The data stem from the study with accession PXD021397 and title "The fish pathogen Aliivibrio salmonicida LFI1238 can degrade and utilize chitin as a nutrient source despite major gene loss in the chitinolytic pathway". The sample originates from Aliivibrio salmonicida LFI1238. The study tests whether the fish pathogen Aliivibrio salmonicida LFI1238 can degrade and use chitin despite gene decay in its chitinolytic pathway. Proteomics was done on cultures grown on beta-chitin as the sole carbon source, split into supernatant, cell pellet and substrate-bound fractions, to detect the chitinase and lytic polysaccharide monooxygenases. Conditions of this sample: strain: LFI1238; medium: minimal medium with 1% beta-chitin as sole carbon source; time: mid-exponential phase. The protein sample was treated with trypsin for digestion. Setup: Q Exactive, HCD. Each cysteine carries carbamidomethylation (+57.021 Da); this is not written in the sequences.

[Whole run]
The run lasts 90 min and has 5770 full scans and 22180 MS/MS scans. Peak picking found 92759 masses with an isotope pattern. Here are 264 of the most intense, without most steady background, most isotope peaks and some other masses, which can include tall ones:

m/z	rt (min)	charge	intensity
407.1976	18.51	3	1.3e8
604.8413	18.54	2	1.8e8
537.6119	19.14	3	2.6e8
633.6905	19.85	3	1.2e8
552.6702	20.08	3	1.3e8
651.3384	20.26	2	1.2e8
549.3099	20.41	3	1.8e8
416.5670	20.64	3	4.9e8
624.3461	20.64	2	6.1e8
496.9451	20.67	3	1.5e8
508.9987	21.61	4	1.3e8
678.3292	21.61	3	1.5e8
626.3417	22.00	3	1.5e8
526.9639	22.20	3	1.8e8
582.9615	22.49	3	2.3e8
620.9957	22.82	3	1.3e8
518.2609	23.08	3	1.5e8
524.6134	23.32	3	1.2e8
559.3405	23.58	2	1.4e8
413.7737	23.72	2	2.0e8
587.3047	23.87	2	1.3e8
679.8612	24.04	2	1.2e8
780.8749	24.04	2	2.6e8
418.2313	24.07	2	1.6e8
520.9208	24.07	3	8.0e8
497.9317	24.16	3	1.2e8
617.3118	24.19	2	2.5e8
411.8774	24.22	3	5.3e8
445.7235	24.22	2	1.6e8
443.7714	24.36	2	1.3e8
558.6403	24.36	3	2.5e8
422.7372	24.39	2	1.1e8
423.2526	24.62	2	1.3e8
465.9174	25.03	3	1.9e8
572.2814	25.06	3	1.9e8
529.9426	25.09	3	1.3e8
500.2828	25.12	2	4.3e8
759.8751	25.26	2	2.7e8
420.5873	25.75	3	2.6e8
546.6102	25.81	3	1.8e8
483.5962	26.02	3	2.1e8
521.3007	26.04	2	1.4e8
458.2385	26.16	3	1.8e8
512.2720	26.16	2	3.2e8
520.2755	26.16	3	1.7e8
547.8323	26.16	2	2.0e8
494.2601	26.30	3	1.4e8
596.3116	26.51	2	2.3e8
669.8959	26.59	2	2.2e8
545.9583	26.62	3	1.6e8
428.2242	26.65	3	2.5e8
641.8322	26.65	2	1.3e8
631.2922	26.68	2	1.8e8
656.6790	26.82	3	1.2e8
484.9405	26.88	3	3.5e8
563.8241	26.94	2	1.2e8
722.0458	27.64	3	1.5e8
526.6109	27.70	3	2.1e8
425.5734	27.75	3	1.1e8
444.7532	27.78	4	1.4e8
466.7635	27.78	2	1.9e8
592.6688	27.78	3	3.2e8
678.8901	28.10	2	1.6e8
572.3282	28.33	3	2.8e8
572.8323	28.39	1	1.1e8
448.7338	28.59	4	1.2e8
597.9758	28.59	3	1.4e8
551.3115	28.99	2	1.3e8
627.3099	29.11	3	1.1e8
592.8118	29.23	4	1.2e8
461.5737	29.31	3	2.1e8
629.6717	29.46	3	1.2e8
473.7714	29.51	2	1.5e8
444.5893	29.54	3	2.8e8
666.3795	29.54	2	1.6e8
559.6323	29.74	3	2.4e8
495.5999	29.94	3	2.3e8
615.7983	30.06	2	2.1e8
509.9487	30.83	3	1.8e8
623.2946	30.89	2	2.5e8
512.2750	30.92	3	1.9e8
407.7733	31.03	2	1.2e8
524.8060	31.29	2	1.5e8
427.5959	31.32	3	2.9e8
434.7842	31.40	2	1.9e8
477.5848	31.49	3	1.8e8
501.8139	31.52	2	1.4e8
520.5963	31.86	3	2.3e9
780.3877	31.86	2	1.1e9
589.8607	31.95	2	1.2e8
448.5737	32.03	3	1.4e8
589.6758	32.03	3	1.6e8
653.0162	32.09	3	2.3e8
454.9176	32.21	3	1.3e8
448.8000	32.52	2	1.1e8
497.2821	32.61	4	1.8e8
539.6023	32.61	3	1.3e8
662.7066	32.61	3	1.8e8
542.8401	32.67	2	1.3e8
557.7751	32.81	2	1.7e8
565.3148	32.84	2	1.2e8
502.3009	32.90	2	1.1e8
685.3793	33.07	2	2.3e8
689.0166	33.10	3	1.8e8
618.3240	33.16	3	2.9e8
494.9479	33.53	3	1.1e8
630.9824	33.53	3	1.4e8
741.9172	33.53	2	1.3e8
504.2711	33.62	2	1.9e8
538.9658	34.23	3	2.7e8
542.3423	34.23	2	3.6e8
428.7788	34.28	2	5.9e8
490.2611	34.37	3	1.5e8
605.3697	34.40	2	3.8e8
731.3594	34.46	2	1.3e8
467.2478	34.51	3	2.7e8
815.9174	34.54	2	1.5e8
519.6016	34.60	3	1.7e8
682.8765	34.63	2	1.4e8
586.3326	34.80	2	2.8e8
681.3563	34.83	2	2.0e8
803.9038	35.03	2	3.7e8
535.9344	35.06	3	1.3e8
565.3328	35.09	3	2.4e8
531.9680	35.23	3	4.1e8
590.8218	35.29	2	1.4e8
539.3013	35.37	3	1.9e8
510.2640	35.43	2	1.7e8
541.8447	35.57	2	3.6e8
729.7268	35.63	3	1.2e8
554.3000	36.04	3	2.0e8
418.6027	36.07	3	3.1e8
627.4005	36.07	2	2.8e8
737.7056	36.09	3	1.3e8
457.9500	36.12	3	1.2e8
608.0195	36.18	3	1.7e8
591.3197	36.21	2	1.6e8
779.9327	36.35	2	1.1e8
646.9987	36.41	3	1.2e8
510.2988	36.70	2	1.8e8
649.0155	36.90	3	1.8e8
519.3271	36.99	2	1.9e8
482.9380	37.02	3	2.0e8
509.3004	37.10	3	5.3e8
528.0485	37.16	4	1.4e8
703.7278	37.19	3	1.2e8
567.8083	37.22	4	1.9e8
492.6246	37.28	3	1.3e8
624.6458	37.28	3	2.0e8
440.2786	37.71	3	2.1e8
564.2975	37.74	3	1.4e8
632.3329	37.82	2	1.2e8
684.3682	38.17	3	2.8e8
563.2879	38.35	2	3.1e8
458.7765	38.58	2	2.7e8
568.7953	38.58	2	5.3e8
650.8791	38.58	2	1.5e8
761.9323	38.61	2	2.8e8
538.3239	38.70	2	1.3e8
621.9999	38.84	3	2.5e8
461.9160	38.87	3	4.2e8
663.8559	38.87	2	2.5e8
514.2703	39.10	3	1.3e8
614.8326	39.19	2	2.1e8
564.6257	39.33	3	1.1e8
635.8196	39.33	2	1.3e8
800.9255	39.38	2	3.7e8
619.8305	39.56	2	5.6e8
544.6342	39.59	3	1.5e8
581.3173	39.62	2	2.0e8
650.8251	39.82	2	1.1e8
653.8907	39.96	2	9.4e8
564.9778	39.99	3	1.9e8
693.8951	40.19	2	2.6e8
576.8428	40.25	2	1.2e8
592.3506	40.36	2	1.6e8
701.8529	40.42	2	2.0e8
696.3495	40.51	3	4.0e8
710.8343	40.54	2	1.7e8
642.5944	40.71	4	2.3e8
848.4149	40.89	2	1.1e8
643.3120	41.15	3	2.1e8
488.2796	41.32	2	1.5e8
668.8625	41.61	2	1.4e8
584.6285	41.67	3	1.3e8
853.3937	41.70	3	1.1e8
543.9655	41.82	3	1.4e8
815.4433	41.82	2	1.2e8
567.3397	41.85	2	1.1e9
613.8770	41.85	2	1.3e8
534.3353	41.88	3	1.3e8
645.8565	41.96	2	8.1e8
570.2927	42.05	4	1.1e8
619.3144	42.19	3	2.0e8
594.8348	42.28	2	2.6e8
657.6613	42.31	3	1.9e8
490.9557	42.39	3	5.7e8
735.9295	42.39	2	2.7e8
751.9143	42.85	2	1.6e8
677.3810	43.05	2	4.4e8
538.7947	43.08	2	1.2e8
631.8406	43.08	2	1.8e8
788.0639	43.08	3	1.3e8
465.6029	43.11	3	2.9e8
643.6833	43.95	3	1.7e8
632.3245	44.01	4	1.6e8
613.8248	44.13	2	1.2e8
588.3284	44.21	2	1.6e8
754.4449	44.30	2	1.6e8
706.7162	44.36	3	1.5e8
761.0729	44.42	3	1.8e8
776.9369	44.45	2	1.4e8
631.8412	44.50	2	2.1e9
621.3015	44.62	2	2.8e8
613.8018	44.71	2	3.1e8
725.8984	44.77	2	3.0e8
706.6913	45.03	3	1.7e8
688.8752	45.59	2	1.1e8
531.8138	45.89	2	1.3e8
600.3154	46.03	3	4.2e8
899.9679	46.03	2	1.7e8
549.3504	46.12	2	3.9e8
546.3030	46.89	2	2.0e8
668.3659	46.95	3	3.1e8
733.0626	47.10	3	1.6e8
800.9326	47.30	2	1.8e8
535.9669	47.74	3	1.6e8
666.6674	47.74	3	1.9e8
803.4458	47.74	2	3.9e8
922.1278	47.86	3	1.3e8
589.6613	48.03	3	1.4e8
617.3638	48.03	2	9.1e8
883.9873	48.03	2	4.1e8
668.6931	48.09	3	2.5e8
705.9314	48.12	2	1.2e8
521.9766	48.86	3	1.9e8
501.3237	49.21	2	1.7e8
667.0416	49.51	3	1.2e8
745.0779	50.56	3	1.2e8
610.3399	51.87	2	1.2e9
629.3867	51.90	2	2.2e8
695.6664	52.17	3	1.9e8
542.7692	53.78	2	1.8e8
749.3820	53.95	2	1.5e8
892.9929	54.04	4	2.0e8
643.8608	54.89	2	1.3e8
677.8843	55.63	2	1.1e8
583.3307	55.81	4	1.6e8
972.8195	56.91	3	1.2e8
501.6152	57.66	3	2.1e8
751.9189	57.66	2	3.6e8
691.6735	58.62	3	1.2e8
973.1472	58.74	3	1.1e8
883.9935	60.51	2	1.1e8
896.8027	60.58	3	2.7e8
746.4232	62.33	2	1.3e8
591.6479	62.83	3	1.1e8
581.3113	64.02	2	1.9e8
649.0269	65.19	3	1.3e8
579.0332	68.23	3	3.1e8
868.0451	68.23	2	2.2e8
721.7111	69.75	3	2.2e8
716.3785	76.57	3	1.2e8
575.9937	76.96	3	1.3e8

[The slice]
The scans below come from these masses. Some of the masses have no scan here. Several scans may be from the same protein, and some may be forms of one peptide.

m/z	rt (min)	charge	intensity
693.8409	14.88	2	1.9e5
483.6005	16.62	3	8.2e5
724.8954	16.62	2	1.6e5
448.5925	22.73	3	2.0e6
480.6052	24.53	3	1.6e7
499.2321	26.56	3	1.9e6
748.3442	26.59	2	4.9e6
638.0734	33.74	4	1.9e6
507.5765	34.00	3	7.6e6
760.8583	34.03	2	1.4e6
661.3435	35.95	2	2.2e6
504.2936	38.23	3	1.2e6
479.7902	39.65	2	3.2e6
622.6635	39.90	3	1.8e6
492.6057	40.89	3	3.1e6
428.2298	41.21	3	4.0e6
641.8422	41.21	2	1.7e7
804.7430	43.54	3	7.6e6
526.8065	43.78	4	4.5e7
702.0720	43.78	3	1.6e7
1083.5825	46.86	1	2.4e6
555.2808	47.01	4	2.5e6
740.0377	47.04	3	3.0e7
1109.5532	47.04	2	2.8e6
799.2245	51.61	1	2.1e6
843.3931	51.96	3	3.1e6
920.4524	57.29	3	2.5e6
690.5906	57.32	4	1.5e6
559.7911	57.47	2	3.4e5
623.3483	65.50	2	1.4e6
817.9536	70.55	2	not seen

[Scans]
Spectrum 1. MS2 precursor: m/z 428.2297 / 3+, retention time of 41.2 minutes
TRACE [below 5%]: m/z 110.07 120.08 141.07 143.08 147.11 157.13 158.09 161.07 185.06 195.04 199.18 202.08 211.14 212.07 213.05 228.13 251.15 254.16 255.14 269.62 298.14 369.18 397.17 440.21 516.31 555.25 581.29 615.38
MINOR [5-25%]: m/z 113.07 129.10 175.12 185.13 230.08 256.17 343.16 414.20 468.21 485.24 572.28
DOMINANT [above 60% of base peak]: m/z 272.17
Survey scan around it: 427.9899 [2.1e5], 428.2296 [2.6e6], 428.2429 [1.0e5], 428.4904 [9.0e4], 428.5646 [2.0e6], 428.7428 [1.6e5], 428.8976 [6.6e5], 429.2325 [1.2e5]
Assignment: DNIAALLNADPR (99%)
Source protein: Cysteine desulfurase IscS (iscS, B6EGX5)
Peak labels:
- internal-AA, 143.08
- internal-IA-28, 157.13
- y1-17, 158.09
- y1, 175.12
- internal-IA, 185.13
- a2, 202.08
- b2-18, 212.07
- b2-17, 213.05
- internal-NI, 228.13
- b2, 230.08
- y2-18, 254.16
- y2-17, 255.14
- internal-IAA, 256.17
- y2, 272.17
- b3, 343.16
- b4-17, 397.17
- b4, 414.20
- b5-17, 468.21
- b5, 485.24
- y5-17, 555.25
- y5, 572.28
- b6-17, 581.29

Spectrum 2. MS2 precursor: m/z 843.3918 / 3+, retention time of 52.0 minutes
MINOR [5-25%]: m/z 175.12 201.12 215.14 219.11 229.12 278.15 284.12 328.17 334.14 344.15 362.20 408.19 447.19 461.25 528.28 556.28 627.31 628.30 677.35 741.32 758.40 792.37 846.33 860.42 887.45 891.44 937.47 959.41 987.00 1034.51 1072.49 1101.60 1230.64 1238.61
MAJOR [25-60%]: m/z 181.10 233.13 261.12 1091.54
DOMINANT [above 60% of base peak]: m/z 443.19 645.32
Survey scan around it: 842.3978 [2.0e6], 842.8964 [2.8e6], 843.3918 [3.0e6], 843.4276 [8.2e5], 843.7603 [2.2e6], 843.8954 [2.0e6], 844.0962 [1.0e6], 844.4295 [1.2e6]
Assignment: no reliable match

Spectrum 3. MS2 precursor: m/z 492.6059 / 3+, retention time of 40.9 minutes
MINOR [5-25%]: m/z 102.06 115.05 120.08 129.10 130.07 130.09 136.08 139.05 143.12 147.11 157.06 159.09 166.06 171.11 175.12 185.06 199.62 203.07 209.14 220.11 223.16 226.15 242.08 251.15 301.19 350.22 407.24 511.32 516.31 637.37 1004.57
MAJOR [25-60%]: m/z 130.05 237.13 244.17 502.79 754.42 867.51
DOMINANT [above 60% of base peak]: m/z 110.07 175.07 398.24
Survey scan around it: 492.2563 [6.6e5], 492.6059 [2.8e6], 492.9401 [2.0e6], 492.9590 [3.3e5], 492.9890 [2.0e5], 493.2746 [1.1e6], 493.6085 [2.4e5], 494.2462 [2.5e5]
Assignment: DSGIVHIGWLPGPK (99%)
Source protein: Periplasmic solute binding receptor protein (torT, B6EI78)
Peak labels:
- Imm-H, 110.07
- y1-18, 129.10
- y1-17, 130.09
- internal-GI-28, 143.12
- y1, 147.11
- Imm-W, 159.09
- internal-GI, 171.11
- a2, 175.07
- b2-18, 185.06
- y4^2, 199.62
- b2, 203.07
- internal-VH-28, 209.14
- internal-HI-28, 223.16
- y2-18, 226.15
- internal-VH, 237.13
- b3-18, 242.08
- y2, 244.17
- internal-HI, 251.15
- y3, 301.19
- internal-IVH, 350.22
- y4, 398.24
- internal-GIVH, 407.24
- y9^2, 502.79
- y5, 511.32
- y12^2, 637.37
- y7, 754.42
- y8, 867.51
- y9, 1004.57

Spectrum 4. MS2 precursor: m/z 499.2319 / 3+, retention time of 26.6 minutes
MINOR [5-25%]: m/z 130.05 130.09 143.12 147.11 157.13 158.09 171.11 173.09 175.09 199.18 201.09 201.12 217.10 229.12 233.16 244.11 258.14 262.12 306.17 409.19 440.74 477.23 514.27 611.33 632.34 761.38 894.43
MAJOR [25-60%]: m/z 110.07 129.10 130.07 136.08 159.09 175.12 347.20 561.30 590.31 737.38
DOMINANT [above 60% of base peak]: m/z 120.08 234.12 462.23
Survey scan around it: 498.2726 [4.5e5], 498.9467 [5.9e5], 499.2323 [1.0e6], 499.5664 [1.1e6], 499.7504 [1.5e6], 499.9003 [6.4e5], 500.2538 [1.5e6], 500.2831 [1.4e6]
Assignment: YGWQAEEAVDTAR (99%)
Source protein: Cysteine desulfurase IscS (iscS, B6EGX5)
Peak labels:
- Imm-Y, 136.08
- y1-17, 158.09
- Imm-W, 159.09
- y1, 175.12
- y3, 347.20
- y4, 462.23
- y5, 561.30
- y6, 632.34
- y7, 761.38

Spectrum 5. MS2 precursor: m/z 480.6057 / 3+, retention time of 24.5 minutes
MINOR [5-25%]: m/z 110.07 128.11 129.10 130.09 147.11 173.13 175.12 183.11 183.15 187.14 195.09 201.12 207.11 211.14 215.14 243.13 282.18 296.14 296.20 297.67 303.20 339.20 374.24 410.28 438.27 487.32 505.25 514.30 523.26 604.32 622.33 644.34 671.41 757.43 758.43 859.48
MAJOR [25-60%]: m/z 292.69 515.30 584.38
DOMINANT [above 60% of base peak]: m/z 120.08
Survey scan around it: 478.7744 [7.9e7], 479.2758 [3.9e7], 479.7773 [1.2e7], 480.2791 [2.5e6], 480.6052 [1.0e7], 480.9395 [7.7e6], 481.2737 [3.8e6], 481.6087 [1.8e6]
Assignment: unidentified

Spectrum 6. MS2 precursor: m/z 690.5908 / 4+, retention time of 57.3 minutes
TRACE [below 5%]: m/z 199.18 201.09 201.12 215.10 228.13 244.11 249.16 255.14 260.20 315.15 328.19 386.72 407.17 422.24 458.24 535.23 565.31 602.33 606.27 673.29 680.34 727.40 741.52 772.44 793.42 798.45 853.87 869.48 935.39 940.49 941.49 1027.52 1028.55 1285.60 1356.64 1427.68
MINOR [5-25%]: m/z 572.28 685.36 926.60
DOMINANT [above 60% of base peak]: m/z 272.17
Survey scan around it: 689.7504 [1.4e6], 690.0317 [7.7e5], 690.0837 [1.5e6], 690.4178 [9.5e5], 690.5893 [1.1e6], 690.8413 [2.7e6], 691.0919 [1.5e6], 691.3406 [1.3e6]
Assignment: YGWQAEEAVDTARDNIAALLNADPR (90%)
Source protein: Cysteine desulfurase IscS (iscS, B6EGX5)
Peak labels:
- internal-AE, 201.09
- internal-VD, 215.10
- internal-NI, 228.13
- internal-GW, 244.11
- y2-17, 255.14
- y2, 272.17
- internal-WQ, 315.15
- b3, 407.17
- y4, 458.24
- b4, 535.23
- y5, 572.28
- b5, 606.27
- y6, 685.36
- y7, 798.45
- b15^2, 853.87
- y8, 869.48
- b8, 935.39

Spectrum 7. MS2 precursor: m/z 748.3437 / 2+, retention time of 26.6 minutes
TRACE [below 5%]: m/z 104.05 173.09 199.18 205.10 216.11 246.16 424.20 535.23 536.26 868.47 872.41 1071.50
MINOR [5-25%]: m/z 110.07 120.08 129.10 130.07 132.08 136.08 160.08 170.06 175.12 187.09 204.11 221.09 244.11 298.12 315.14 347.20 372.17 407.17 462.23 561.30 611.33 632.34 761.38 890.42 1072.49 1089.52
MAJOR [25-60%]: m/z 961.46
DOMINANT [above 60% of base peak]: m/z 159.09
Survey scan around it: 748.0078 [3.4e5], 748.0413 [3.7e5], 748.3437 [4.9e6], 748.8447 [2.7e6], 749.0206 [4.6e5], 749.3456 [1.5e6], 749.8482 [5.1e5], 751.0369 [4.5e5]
The same neutral mass as scan 4, at another charge and at about the same time. Shared peaks include scan 4's y1, y3, y4, y5, y6 and y7.
Assignment: YGWQAEEAVDTAR (99%)
Source protein: Cysteine desulfurase IscS (iscS, B6EGX5)
Peak labels:
- Imm-Y, 136.08
- Imm-W, 159.09
- internal-TA, 173.09
- y1, 175.12
- internal-GW-28, 216.11
- b2, 221.09
- internal-GW, 244.11
- y2, 246.16
- internal-WQ, 315.14
- y3, 347.20
- internal-GWQ, 372.17
- b3, 407.17
- y4, 462.23
- b4, 535.23
- y10-18^2, 536.26
- y5, 561.30
- y6, 632.34
- y7, 761.38
- y8-18, 872.41
- y8, 890.42
- y9, 961.46
- y10-18, 1071.50
- y10-17, 1072.49
- y10, 1089.52

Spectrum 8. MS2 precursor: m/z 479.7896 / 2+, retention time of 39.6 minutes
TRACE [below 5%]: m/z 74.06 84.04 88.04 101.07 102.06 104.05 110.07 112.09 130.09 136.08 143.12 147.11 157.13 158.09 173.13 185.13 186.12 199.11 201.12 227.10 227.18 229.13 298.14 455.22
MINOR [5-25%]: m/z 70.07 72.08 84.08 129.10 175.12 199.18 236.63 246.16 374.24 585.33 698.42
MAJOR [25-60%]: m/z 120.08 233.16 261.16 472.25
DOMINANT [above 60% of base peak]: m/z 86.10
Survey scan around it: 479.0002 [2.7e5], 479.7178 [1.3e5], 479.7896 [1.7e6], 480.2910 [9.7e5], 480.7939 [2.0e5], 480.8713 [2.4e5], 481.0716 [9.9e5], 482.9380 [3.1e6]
Assignment: LFLLPEAR (99%)
Source protein: Acetyltransferase (VSAL_I1054, B6EIU5)
Peak labels:
- Imm-P, 70.07
- Imm-E-18, 84.04
- Imm-L/I, 86.10
- Imm-E, 102.06
- Imm-R-17, 112.09
- Imm-F, 120.08
- y1-17, 158.09
- y1, 175.12
- internal-PE-28, 199.11
- internal-LL-28, 199.18
- internal-PE, 227.10
- internal-LL, 227.18
- y2-17, 229.13
- a2, 233.16
- y4^2, 236.63
- y2, 246.16
- b2, 261.16
- internal-PEA, 298.14
- b3, 374.24
- y4-17, 455.22
- y4, 472.25
- y5, 585.33
- y6, 698.42

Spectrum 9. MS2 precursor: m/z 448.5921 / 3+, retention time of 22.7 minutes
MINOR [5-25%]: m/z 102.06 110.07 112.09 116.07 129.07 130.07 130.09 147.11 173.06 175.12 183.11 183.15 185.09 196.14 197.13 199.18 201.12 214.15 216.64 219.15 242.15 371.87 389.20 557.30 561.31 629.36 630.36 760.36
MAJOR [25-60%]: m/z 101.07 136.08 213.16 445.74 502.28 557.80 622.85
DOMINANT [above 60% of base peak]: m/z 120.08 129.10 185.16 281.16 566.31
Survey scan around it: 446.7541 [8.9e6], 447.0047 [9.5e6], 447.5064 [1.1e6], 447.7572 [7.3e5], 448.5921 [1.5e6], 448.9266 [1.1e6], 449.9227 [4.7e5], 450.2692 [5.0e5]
Assignment: VLQILTDERTR (99%)
Source protein: Met repressor (metJ, B6EMM6)
Peak labels:
- Imm-Q, 101.07
- Imm-E, 102.06
- Imm-R-17, 112.09
- y1, 175.12
- a2, 185.16
- b2, 213.16
- internal-LQ-28, 214.15
- y3^2, 216.64
- internal-LQ, 242.15
- y4^2, 281.16
- y6^2, 389.20
- y7^2, 445.74
- y8^2, 502.28
- y9-18^2, 557.30
- y9-17^2, 557.80
- y4, 561.31
- y9^2, 566.31
- y10^2, 622.85
- y6-17, 760.36

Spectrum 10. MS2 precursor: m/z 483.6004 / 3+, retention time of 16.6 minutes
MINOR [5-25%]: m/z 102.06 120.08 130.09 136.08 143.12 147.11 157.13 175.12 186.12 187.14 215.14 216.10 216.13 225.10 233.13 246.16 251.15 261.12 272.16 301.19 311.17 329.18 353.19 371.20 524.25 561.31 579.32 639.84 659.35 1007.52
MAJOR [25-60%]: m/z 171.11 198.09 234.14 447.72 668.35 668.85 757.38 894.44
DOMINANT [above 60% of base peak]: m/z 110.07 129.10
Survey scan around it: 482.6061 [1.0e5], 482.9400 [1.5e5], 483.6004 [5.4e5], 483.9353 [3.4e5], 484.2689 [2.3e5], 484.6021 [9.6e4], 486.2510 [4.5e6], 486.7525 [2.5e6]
Assignment: IGSALLHGESIHSK (99%)
Source protein: Type II secretion system protein Z (tadZ, B6EQZ5)
Peak labels:
- Imm-E, 102.06
- Imm-H, 110.07
- y1-18, 129.10
- y1-17, 130.09
- a2, 143.12
- y1, 147.11
- b2, 171.11
- internal-GSA-18, 198.09
- internal-GSA, 216.10
- y2-18, 216.13
- internal-HS, 225.10
- y2, 234.14
- internal-LH, 251.15
- internal-SAL, 272.16
- a4, 301.19
- b4-18, 311.17
- b4, 329.18
- y3-18, 353.19
- y3, 371.20
- y8^2, 447.72
- y12^2, 639.84
- y13-18^2, 659.35
- y13^2, 668.35
- y13^2 M+1, 668.85
- y7, 757.38
- y8, 894.44
- y9, 1007.52

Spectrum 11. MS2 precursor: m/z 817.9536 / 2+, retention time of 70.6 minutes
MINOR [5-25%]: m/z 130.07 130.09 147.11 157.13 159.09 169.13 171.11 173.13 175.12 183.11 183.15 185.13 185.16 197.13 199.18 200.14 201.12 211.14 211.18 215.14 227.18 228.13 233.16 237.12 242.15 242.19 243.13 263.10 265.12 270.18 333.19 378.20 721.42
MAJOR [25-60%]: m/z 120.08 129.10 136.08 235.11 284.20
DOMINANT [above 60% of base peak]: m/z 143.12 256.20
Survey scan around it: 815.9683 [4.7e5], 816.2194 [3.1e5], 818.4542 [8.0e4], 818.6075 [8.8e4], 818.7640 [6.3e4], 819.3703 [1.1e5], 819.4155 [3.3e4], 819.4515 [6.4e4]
Assignment: unidentified

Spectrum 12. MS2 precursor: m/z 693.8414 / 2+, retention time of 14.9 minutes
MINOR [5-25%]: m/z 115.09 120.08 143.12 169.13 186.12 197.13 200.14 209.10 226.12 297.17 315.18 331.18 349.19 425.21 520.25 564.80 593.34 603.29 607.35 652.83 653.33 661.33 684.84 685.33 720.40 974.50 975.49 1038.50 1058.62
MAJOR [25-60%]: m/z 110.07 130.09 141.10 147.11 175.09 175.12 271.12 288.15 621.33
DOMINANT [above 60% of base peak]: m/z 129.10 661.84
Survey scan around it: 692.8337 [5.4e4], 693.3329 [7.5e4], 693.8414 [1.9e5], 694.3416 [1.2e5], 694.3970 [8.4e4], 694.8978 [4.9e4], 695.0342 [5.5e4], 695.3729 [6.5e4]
Assignment: not identified

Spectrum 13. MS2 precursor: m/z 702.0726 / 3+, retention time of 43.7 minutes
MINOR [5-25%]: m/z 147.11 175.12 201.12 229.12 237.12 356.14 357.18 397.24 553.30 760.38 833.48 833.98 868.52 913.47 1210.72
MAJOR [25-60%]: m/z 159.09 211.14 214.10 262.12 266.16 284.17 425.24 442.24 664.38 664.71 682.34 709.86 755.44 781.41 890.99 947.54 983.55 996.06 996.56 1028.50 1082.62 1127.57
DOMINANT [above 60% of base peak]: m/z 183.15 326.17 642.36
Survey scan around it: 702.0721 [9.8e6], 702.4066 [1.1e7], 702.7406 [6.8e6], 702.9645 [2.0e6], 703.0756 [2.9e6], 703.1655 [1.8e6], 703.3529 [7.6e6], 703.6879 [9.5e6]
Assignment: IPLDVQEVKVDLISLSAHK (99%)
Source protein: Cysteine desulfurase IscS (iscS, B6EGX5)
Peak labels:
- y1, 147.11
- a2, 183.15
- internal-IS, 201.12
- b2, 211.14
- internal-LD, 229.12
- y2-18, 266.16
- y2, 284.17
- internal-PLD, 326.17
- internal-VQE, 357.18
- internal-PLDV, 425.24
- y4, 442.24
- internal-PLDVQ, 553.30
- y6, 642.36
- y18^3, 664.38
- y18^3 M+1, 664.71
- internal-PLDVQE, 682.34
- y7, 755.44
- y15^2, 833.48
- y15^2 M+1, 833.98
- y8, 868.52
- y16^2, 890.99
- y17^2, 947.54
- y9, 983.55
- y18^2, 996.06
- y18^2 M+1, 996.56
- y10, 1082.62
- y11, 1210.72

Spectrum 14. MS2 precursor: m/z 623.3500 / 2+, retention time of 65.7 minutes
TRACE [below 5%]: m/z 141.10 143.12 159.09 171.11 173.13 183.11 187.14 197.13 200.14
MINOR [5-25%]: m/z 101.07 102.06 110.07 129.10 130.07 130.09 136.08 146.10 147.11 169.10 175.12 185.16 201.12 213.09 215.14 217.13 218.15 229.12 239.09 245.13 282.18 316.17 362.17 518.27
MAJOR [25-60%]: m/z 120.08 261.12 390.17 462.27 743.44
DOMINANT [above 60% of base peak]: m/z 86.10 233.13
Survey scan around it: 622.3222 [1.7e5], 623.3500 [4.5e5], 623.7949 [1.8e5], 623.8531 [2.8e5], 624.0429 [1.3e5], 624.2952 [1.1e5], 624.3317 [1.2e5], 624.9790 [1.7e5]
Assignment: unidentified

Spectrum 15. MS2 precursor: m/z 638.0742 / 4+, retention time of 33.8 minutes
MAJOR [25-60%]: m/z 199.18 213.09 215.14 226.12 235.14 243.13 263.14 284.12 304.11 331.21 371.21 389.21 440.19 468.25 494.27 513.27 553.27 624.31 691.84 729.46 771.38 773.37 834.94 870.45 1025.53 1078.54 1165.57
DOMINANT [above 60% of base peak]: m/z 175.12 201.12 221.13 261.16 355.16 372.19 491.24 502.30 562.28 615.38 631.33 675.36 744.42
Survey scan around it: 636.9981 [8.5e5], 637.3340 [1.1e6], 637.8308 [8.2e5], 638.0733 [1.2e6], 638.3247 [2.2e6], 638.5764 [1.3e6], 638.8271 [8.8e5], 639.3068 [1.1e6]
Assignment: GGSTHIAFVKDPDGYM(ox)IELIQNK (99%)
Source protein: Lactoylglutathione lyase (gloA, B6ENQ6)
Peak labels:
- y2, 261.16
- y3-18, 371.21
- y3-17, 372.19
- y3, 389.21
- b5, 440.19
- y4, 502.30
- b6, 553.27
- y5, 615.38
- b7, 624.31
- b14^2, 691.84
- y6, 744.42
- b8, 771.38
- b15^2, 773.37
- b9, 870.45
Probably co-isolated: SLTADDFSGNYIHYGVR [z=3] - y1 175.12, b2 201.12, y3 331.21, y4 494.27, y5 631.33, y9 1078.54, y10 1165.57

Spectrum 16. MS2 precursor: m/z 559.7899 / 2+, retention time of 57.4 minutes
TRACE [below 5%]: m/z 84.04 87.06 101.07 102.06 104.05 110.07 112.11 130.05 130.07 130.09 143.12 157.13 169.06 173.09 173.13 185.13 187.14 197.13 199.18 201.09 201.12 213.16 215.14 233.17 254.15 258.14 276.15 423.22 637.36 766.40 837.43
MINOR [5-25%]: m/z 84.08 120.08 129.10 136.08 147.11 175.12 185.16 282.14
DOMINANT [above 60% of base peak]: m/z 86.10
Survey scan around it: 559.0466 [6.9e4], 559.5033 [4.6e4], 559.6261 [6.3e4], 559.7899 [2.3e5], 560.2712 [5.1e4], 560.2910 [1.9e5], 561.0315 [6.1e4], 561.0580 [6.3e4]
Assignment: no reliable match

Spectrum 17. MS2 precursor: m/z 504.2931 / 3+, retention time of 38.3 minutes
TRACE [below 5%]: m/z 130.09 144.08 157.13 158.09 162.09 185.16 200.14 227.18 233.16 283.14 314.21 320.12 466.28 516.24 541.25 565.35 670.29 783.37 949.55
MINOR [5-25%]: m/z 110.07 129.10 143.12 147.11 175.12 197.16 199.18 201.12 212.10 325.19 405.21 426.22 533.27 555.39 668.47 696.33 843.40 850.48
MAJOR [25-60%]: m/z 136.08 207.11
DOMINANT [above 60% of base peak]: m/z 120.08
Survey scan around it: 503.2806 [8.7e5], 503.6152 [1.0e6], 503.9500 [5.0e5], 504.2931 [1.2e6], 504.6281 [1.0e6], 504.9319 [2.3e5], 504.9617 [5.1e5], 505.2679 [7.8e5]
Assignment: KLSLILFYQTER (99%)
Source protein: Type II secretion system protein Z (tadZ, B6EQZ5)
Peak labels:
- Imm-F, 120.08
- Imm-Y, 136.08
- y1-17, 158.09
- y1, 175.12
- internal-LI-28, 199.18
- internal-LS, 201.12
- internal-LI, 227.18
- internal-LSL, 314.21
- y3, 405.21
- y4-17, 516.24
- y4, 533.27
- b5, 555.39
- b6, 668.47
- y5, 696.33
- y6, 843.40

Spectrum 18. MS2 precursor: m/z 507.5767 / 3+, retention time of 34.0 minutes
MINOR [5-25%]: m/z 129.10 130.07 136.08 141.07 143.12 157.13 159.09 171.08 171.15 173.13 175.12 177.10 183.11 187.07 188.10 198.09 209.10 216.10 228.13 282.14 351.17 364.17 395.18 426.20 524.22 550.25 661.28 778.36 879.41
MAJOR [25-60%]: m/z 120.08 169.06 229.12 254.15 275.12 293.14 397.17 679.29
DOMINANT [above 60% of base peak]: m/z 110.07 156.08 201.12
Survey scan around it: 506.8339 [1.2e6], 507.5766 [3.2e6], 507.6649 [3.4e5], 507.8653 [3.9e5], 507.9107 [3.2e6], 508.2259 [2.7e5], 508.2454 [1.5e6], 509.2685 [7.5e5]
Assignment: EGIDLNTVEWAHH (99%)
Source protein: Cysteine desulfurase IscS (iscS, B6EGX5)
Peak labels:
- Imm-H, 110.07
- y1, 156.08
- Imm-W, 159.09
- b2-18, 169.06
- internal-TV-28, 173.13
- internal-TV-18, 183.11
- b2, 187.07
- internal-NT-28, 188.10
- internal-NT-18, 198.09
- internal-TV, 201.12
- internal-AH, 209.10
- internal-NT, 216.10
- internal-LN, 228.13
- internal-ID, 229.12
- y2-18, 275.12
- b3-18, 282.14
- y2, 293.14
- y3, 364.17
- internal-WAH, 395.18
- b4-18, 397.17
- internal-EWAH, 524.22
- y4, 550.25
- y5-18, 661.28
- y5, 679.29
- y6, 778.36
- y7, 879.41

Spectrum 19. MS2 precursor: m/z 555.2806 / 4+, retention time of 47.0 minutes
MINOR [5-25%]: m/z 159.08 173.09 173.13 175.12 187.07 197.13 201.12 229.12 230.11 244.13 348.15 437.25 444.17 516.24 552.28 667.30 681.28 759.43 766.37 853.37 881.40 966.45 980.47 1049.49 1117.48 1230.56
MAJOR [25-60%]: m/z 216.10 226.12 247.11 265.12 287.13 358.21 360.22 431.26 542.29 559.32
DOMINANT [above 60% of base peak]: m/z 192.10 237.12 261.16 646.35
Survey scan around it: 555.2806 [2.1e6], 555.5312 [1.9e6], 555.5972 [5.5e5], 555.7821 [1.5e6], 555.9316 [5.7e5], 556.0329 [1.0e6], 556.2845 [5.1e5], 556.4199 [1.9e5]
Assignment: YTTAEDIDHAITQISQAVNK (99%)
Source protein: Cysteine desulfurase IscS (iscS, B6EGX5)
Peak labels:
- internal-TA, 173.09
- internal-IS-28, 173.13
- internal-IS, 201.12
- internal-SQ, 216.10
- internal-DI, 229.12
- internal-TQ, 230.11
- a2, 237.12
- y2-17, 244.13
- b2-18, 247.11
- y2, 261.16
- b2, 265.12
- internal-SQA, 287.13
- b3-18, 348.15
- y3, 360.22
- y4, 431.26
- y5-17, 542.29
- y5, 559.32
- y6, 646.35
- y7, 759.43
- b10, 1117.48
- b11, 1230.56

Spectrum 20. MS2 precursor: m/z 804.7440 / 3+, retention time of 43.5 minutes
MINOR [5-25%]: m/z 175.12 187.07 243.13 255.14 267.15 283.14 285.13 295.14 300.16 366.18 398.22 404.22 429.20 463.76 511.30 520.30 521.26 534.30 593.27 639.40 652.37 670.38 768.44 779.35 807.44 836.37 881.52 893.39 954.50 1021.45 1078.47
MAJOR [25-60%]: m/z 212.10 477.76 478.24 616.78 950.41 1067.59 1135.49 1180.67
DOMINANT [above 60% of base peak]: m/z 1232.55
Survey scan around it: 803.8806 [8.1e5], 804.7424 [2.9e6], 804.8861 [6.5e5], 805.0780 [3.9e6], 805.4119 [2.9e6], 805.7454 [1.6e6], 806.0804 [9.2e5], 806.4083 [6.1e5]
Assignment: no peptide assigned

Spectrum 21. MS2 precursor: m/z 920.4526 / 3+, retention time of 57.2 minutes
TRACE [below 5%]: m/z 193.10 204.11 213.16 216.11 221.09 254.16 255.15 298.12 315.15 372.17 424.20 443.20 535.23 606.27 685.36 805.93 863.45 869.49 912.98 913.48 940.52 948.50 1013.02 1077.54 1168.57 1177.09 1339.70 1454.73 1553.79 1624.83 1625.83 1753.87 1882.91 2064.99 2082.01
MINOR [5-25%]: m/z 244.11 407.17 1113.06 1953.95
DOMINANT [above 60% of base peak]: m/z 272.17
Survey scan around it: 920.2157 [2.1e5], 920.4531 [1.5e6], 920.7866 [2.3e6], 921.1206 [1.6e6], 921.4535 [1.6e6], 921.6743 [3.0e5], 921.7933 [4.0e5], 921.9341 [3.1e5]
The same neutral mass as scan 6, in a different charge state and at about the same time. Recurring here: scan 6's b3, b4, b5, y2, y6 and y8.
Assignment: YGWQAEEAVDTARDNIAALLNADPR (99%)
Source protein: Cysteine desulfurase IscS (iscS, B6EGX5)
Peak labels:
- a2, 193.10
- internal-GW-28, 216.11
- b2, 221.09
- internal-GW, 244.11
- y2-18, 254.16
- y2-17, 255.15
- y2, 272.17
- internal-WQ, 315.15
- internal-GWQ, 372.17
- b3, 407.17
- internal-GWQA, 443.20
- b4, 535.23
- b5, 606.27
- y6, 685.36
- y15^2, 805.93
- y16^2, 863.45
- y8, 869.49
- y17^2, 912.98
- y17^2 M+1, 913.48
- y9, 940.52
- y18^2, 948.50
- y19^2, 1013.02
- y20^2, 1077.54
- y21^2, 1113.06
- y22-17^2, 1168.57
- y22^2, 1177.09

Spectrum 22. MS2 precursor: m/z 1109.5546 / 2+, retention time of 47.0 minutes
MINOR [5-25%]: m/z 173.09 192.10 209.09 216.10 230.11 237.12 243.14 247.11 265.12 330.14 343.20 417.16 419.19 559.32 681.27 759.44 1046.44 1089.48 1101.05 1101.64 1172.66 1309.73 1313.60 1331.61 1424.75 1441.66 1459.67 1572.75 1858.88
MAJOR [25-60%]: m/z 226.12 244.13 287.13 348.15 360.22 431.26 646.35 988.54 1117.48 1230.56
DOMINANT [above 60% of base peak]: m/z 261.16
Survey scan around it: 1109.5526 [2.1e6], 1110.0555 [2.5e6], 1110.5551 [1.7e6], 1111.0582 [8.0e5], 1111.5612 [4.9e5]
Same neutral mass as scan 19, at another charge and at about the same time. Shared peaks include scan 19's b10, b11, y2, y3, y4, y5, y6 and y7.
Assignment: YTTAEDIDHAITQISQAVNK (99%)
Source protein: Cysteine desulfurase IscS (iscS, B6EGX5)
Peak labels:
- internal-TA, 173.09
- internal-SQ, 216.10
- internal-TQ, 230.11
- a2, 237.12
- y2-18, 243.14
- y2-17, 244.13
- b2-18, 247.11
- y2, 261.16
- b2, 265.12
- internal-SQA, 287.13
- y3-17, 343.20
- b3-18, 348.15
- y3, 360.22
- internal-TAED, 417.16
- b4-18, 419.19
- y4, 431.26
- y5, 559.32
- y6, 646.35
- b6, 681.27
- y7, 759.44
- y9, 988.54
- b9, 1046.44
- a10, 1089.48
- parent-17^2, 1101.05
- b10, 1117.48
- y11, 1172.66
- b11, 1230.56
- y12, 1309.73
- b12-18, 1313.60
- b12, 1331.61
- y13, 1424.75
- b13-18, 1441.66
- b13, 1459.67
- b14, 1572.75
- b17, 1858.88

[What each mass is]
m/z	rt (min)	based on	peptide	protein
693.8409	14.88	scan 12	not assigned	-
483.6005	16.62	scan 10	IGSALLHGESIHSK	tadZ
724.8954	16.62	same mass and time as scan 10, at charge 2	IGSALLHGESIHSK	tadZ
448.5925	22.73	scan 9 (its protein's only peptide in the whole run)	VLQILTDERTR	metJ (rests on one peptide)
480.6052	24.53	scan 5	not assigned	-
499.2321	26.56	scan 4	YGWQAEEAVDTAR	iscS
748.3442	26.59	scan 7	YGWQAEEAVDTAR	iscS
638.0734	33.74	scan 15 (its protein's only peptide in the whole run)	GGSTHIAFVKDPDGYM(ox)IELIQNK	gloA (rests on one peptide)
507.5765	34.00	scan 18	EGIDLNTVEWAHH	iscS
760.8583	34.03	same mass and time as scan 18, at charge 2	EGIDLNTVEWAHH	iscS
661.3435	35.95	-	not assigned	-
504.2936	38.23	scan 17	KLSLILFYQTER	tadZ
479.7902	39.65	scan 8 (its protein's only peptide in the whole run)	LFLLPEAR	Acetyltransferase (B6EIU5) (rests on one peptide)
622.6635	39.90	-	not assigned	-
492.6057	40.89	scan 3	DSGIVHIGWLPGPK	torT
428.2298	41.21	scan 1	DNIAALLNADPR	iscS
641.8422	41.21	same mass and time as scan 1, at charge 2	DNIAALLNADPR	iscS
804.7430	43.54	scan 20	not assigned	-
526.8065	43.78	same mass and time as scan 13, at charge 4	IPLDVQEVKVDLISLSAHK	iscS
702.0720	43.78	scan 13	IPLDVQEVKVDLISLSAHK	iscS
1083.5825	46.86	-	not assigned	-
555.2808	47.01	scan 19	YTTAEDIDHAITQISQAVNK	iscS
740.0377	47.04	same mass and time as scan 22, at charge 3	YTTAEDIDHAITQISQAVNK	iscS
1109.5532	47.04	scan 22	YTTAEDIDHAITQISQAVNK	iscS
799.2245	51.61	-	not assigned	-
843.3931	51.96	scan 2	not assigned	-
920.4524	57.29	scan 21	YGWQAEEAVDTARDNIAALLNADPR	iscS
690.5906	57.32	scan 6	YGWQAEEAVDTARDNIAALLNADPR	iscS
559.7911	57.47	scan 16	not assigned	-
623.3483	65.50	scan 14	not assigned	-
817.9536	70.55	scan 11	not assigned	-

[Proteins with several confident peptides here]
- Scans 1, 4, 6, 7, 13, 18, 19, 21 and 22: 6 peptides of Cysteine desulfurase IscS (iscS, B6EGX5). These scans cover residues 45-69, 190-208, 362-381 and 394-406 of its 406 residues.
- Scans 10 and 17: 2 peptides of Type II secretion system protein Z (tadZ, B6EQZ5). These scans cover residues 17-28 and 358-371 of its 405 residues.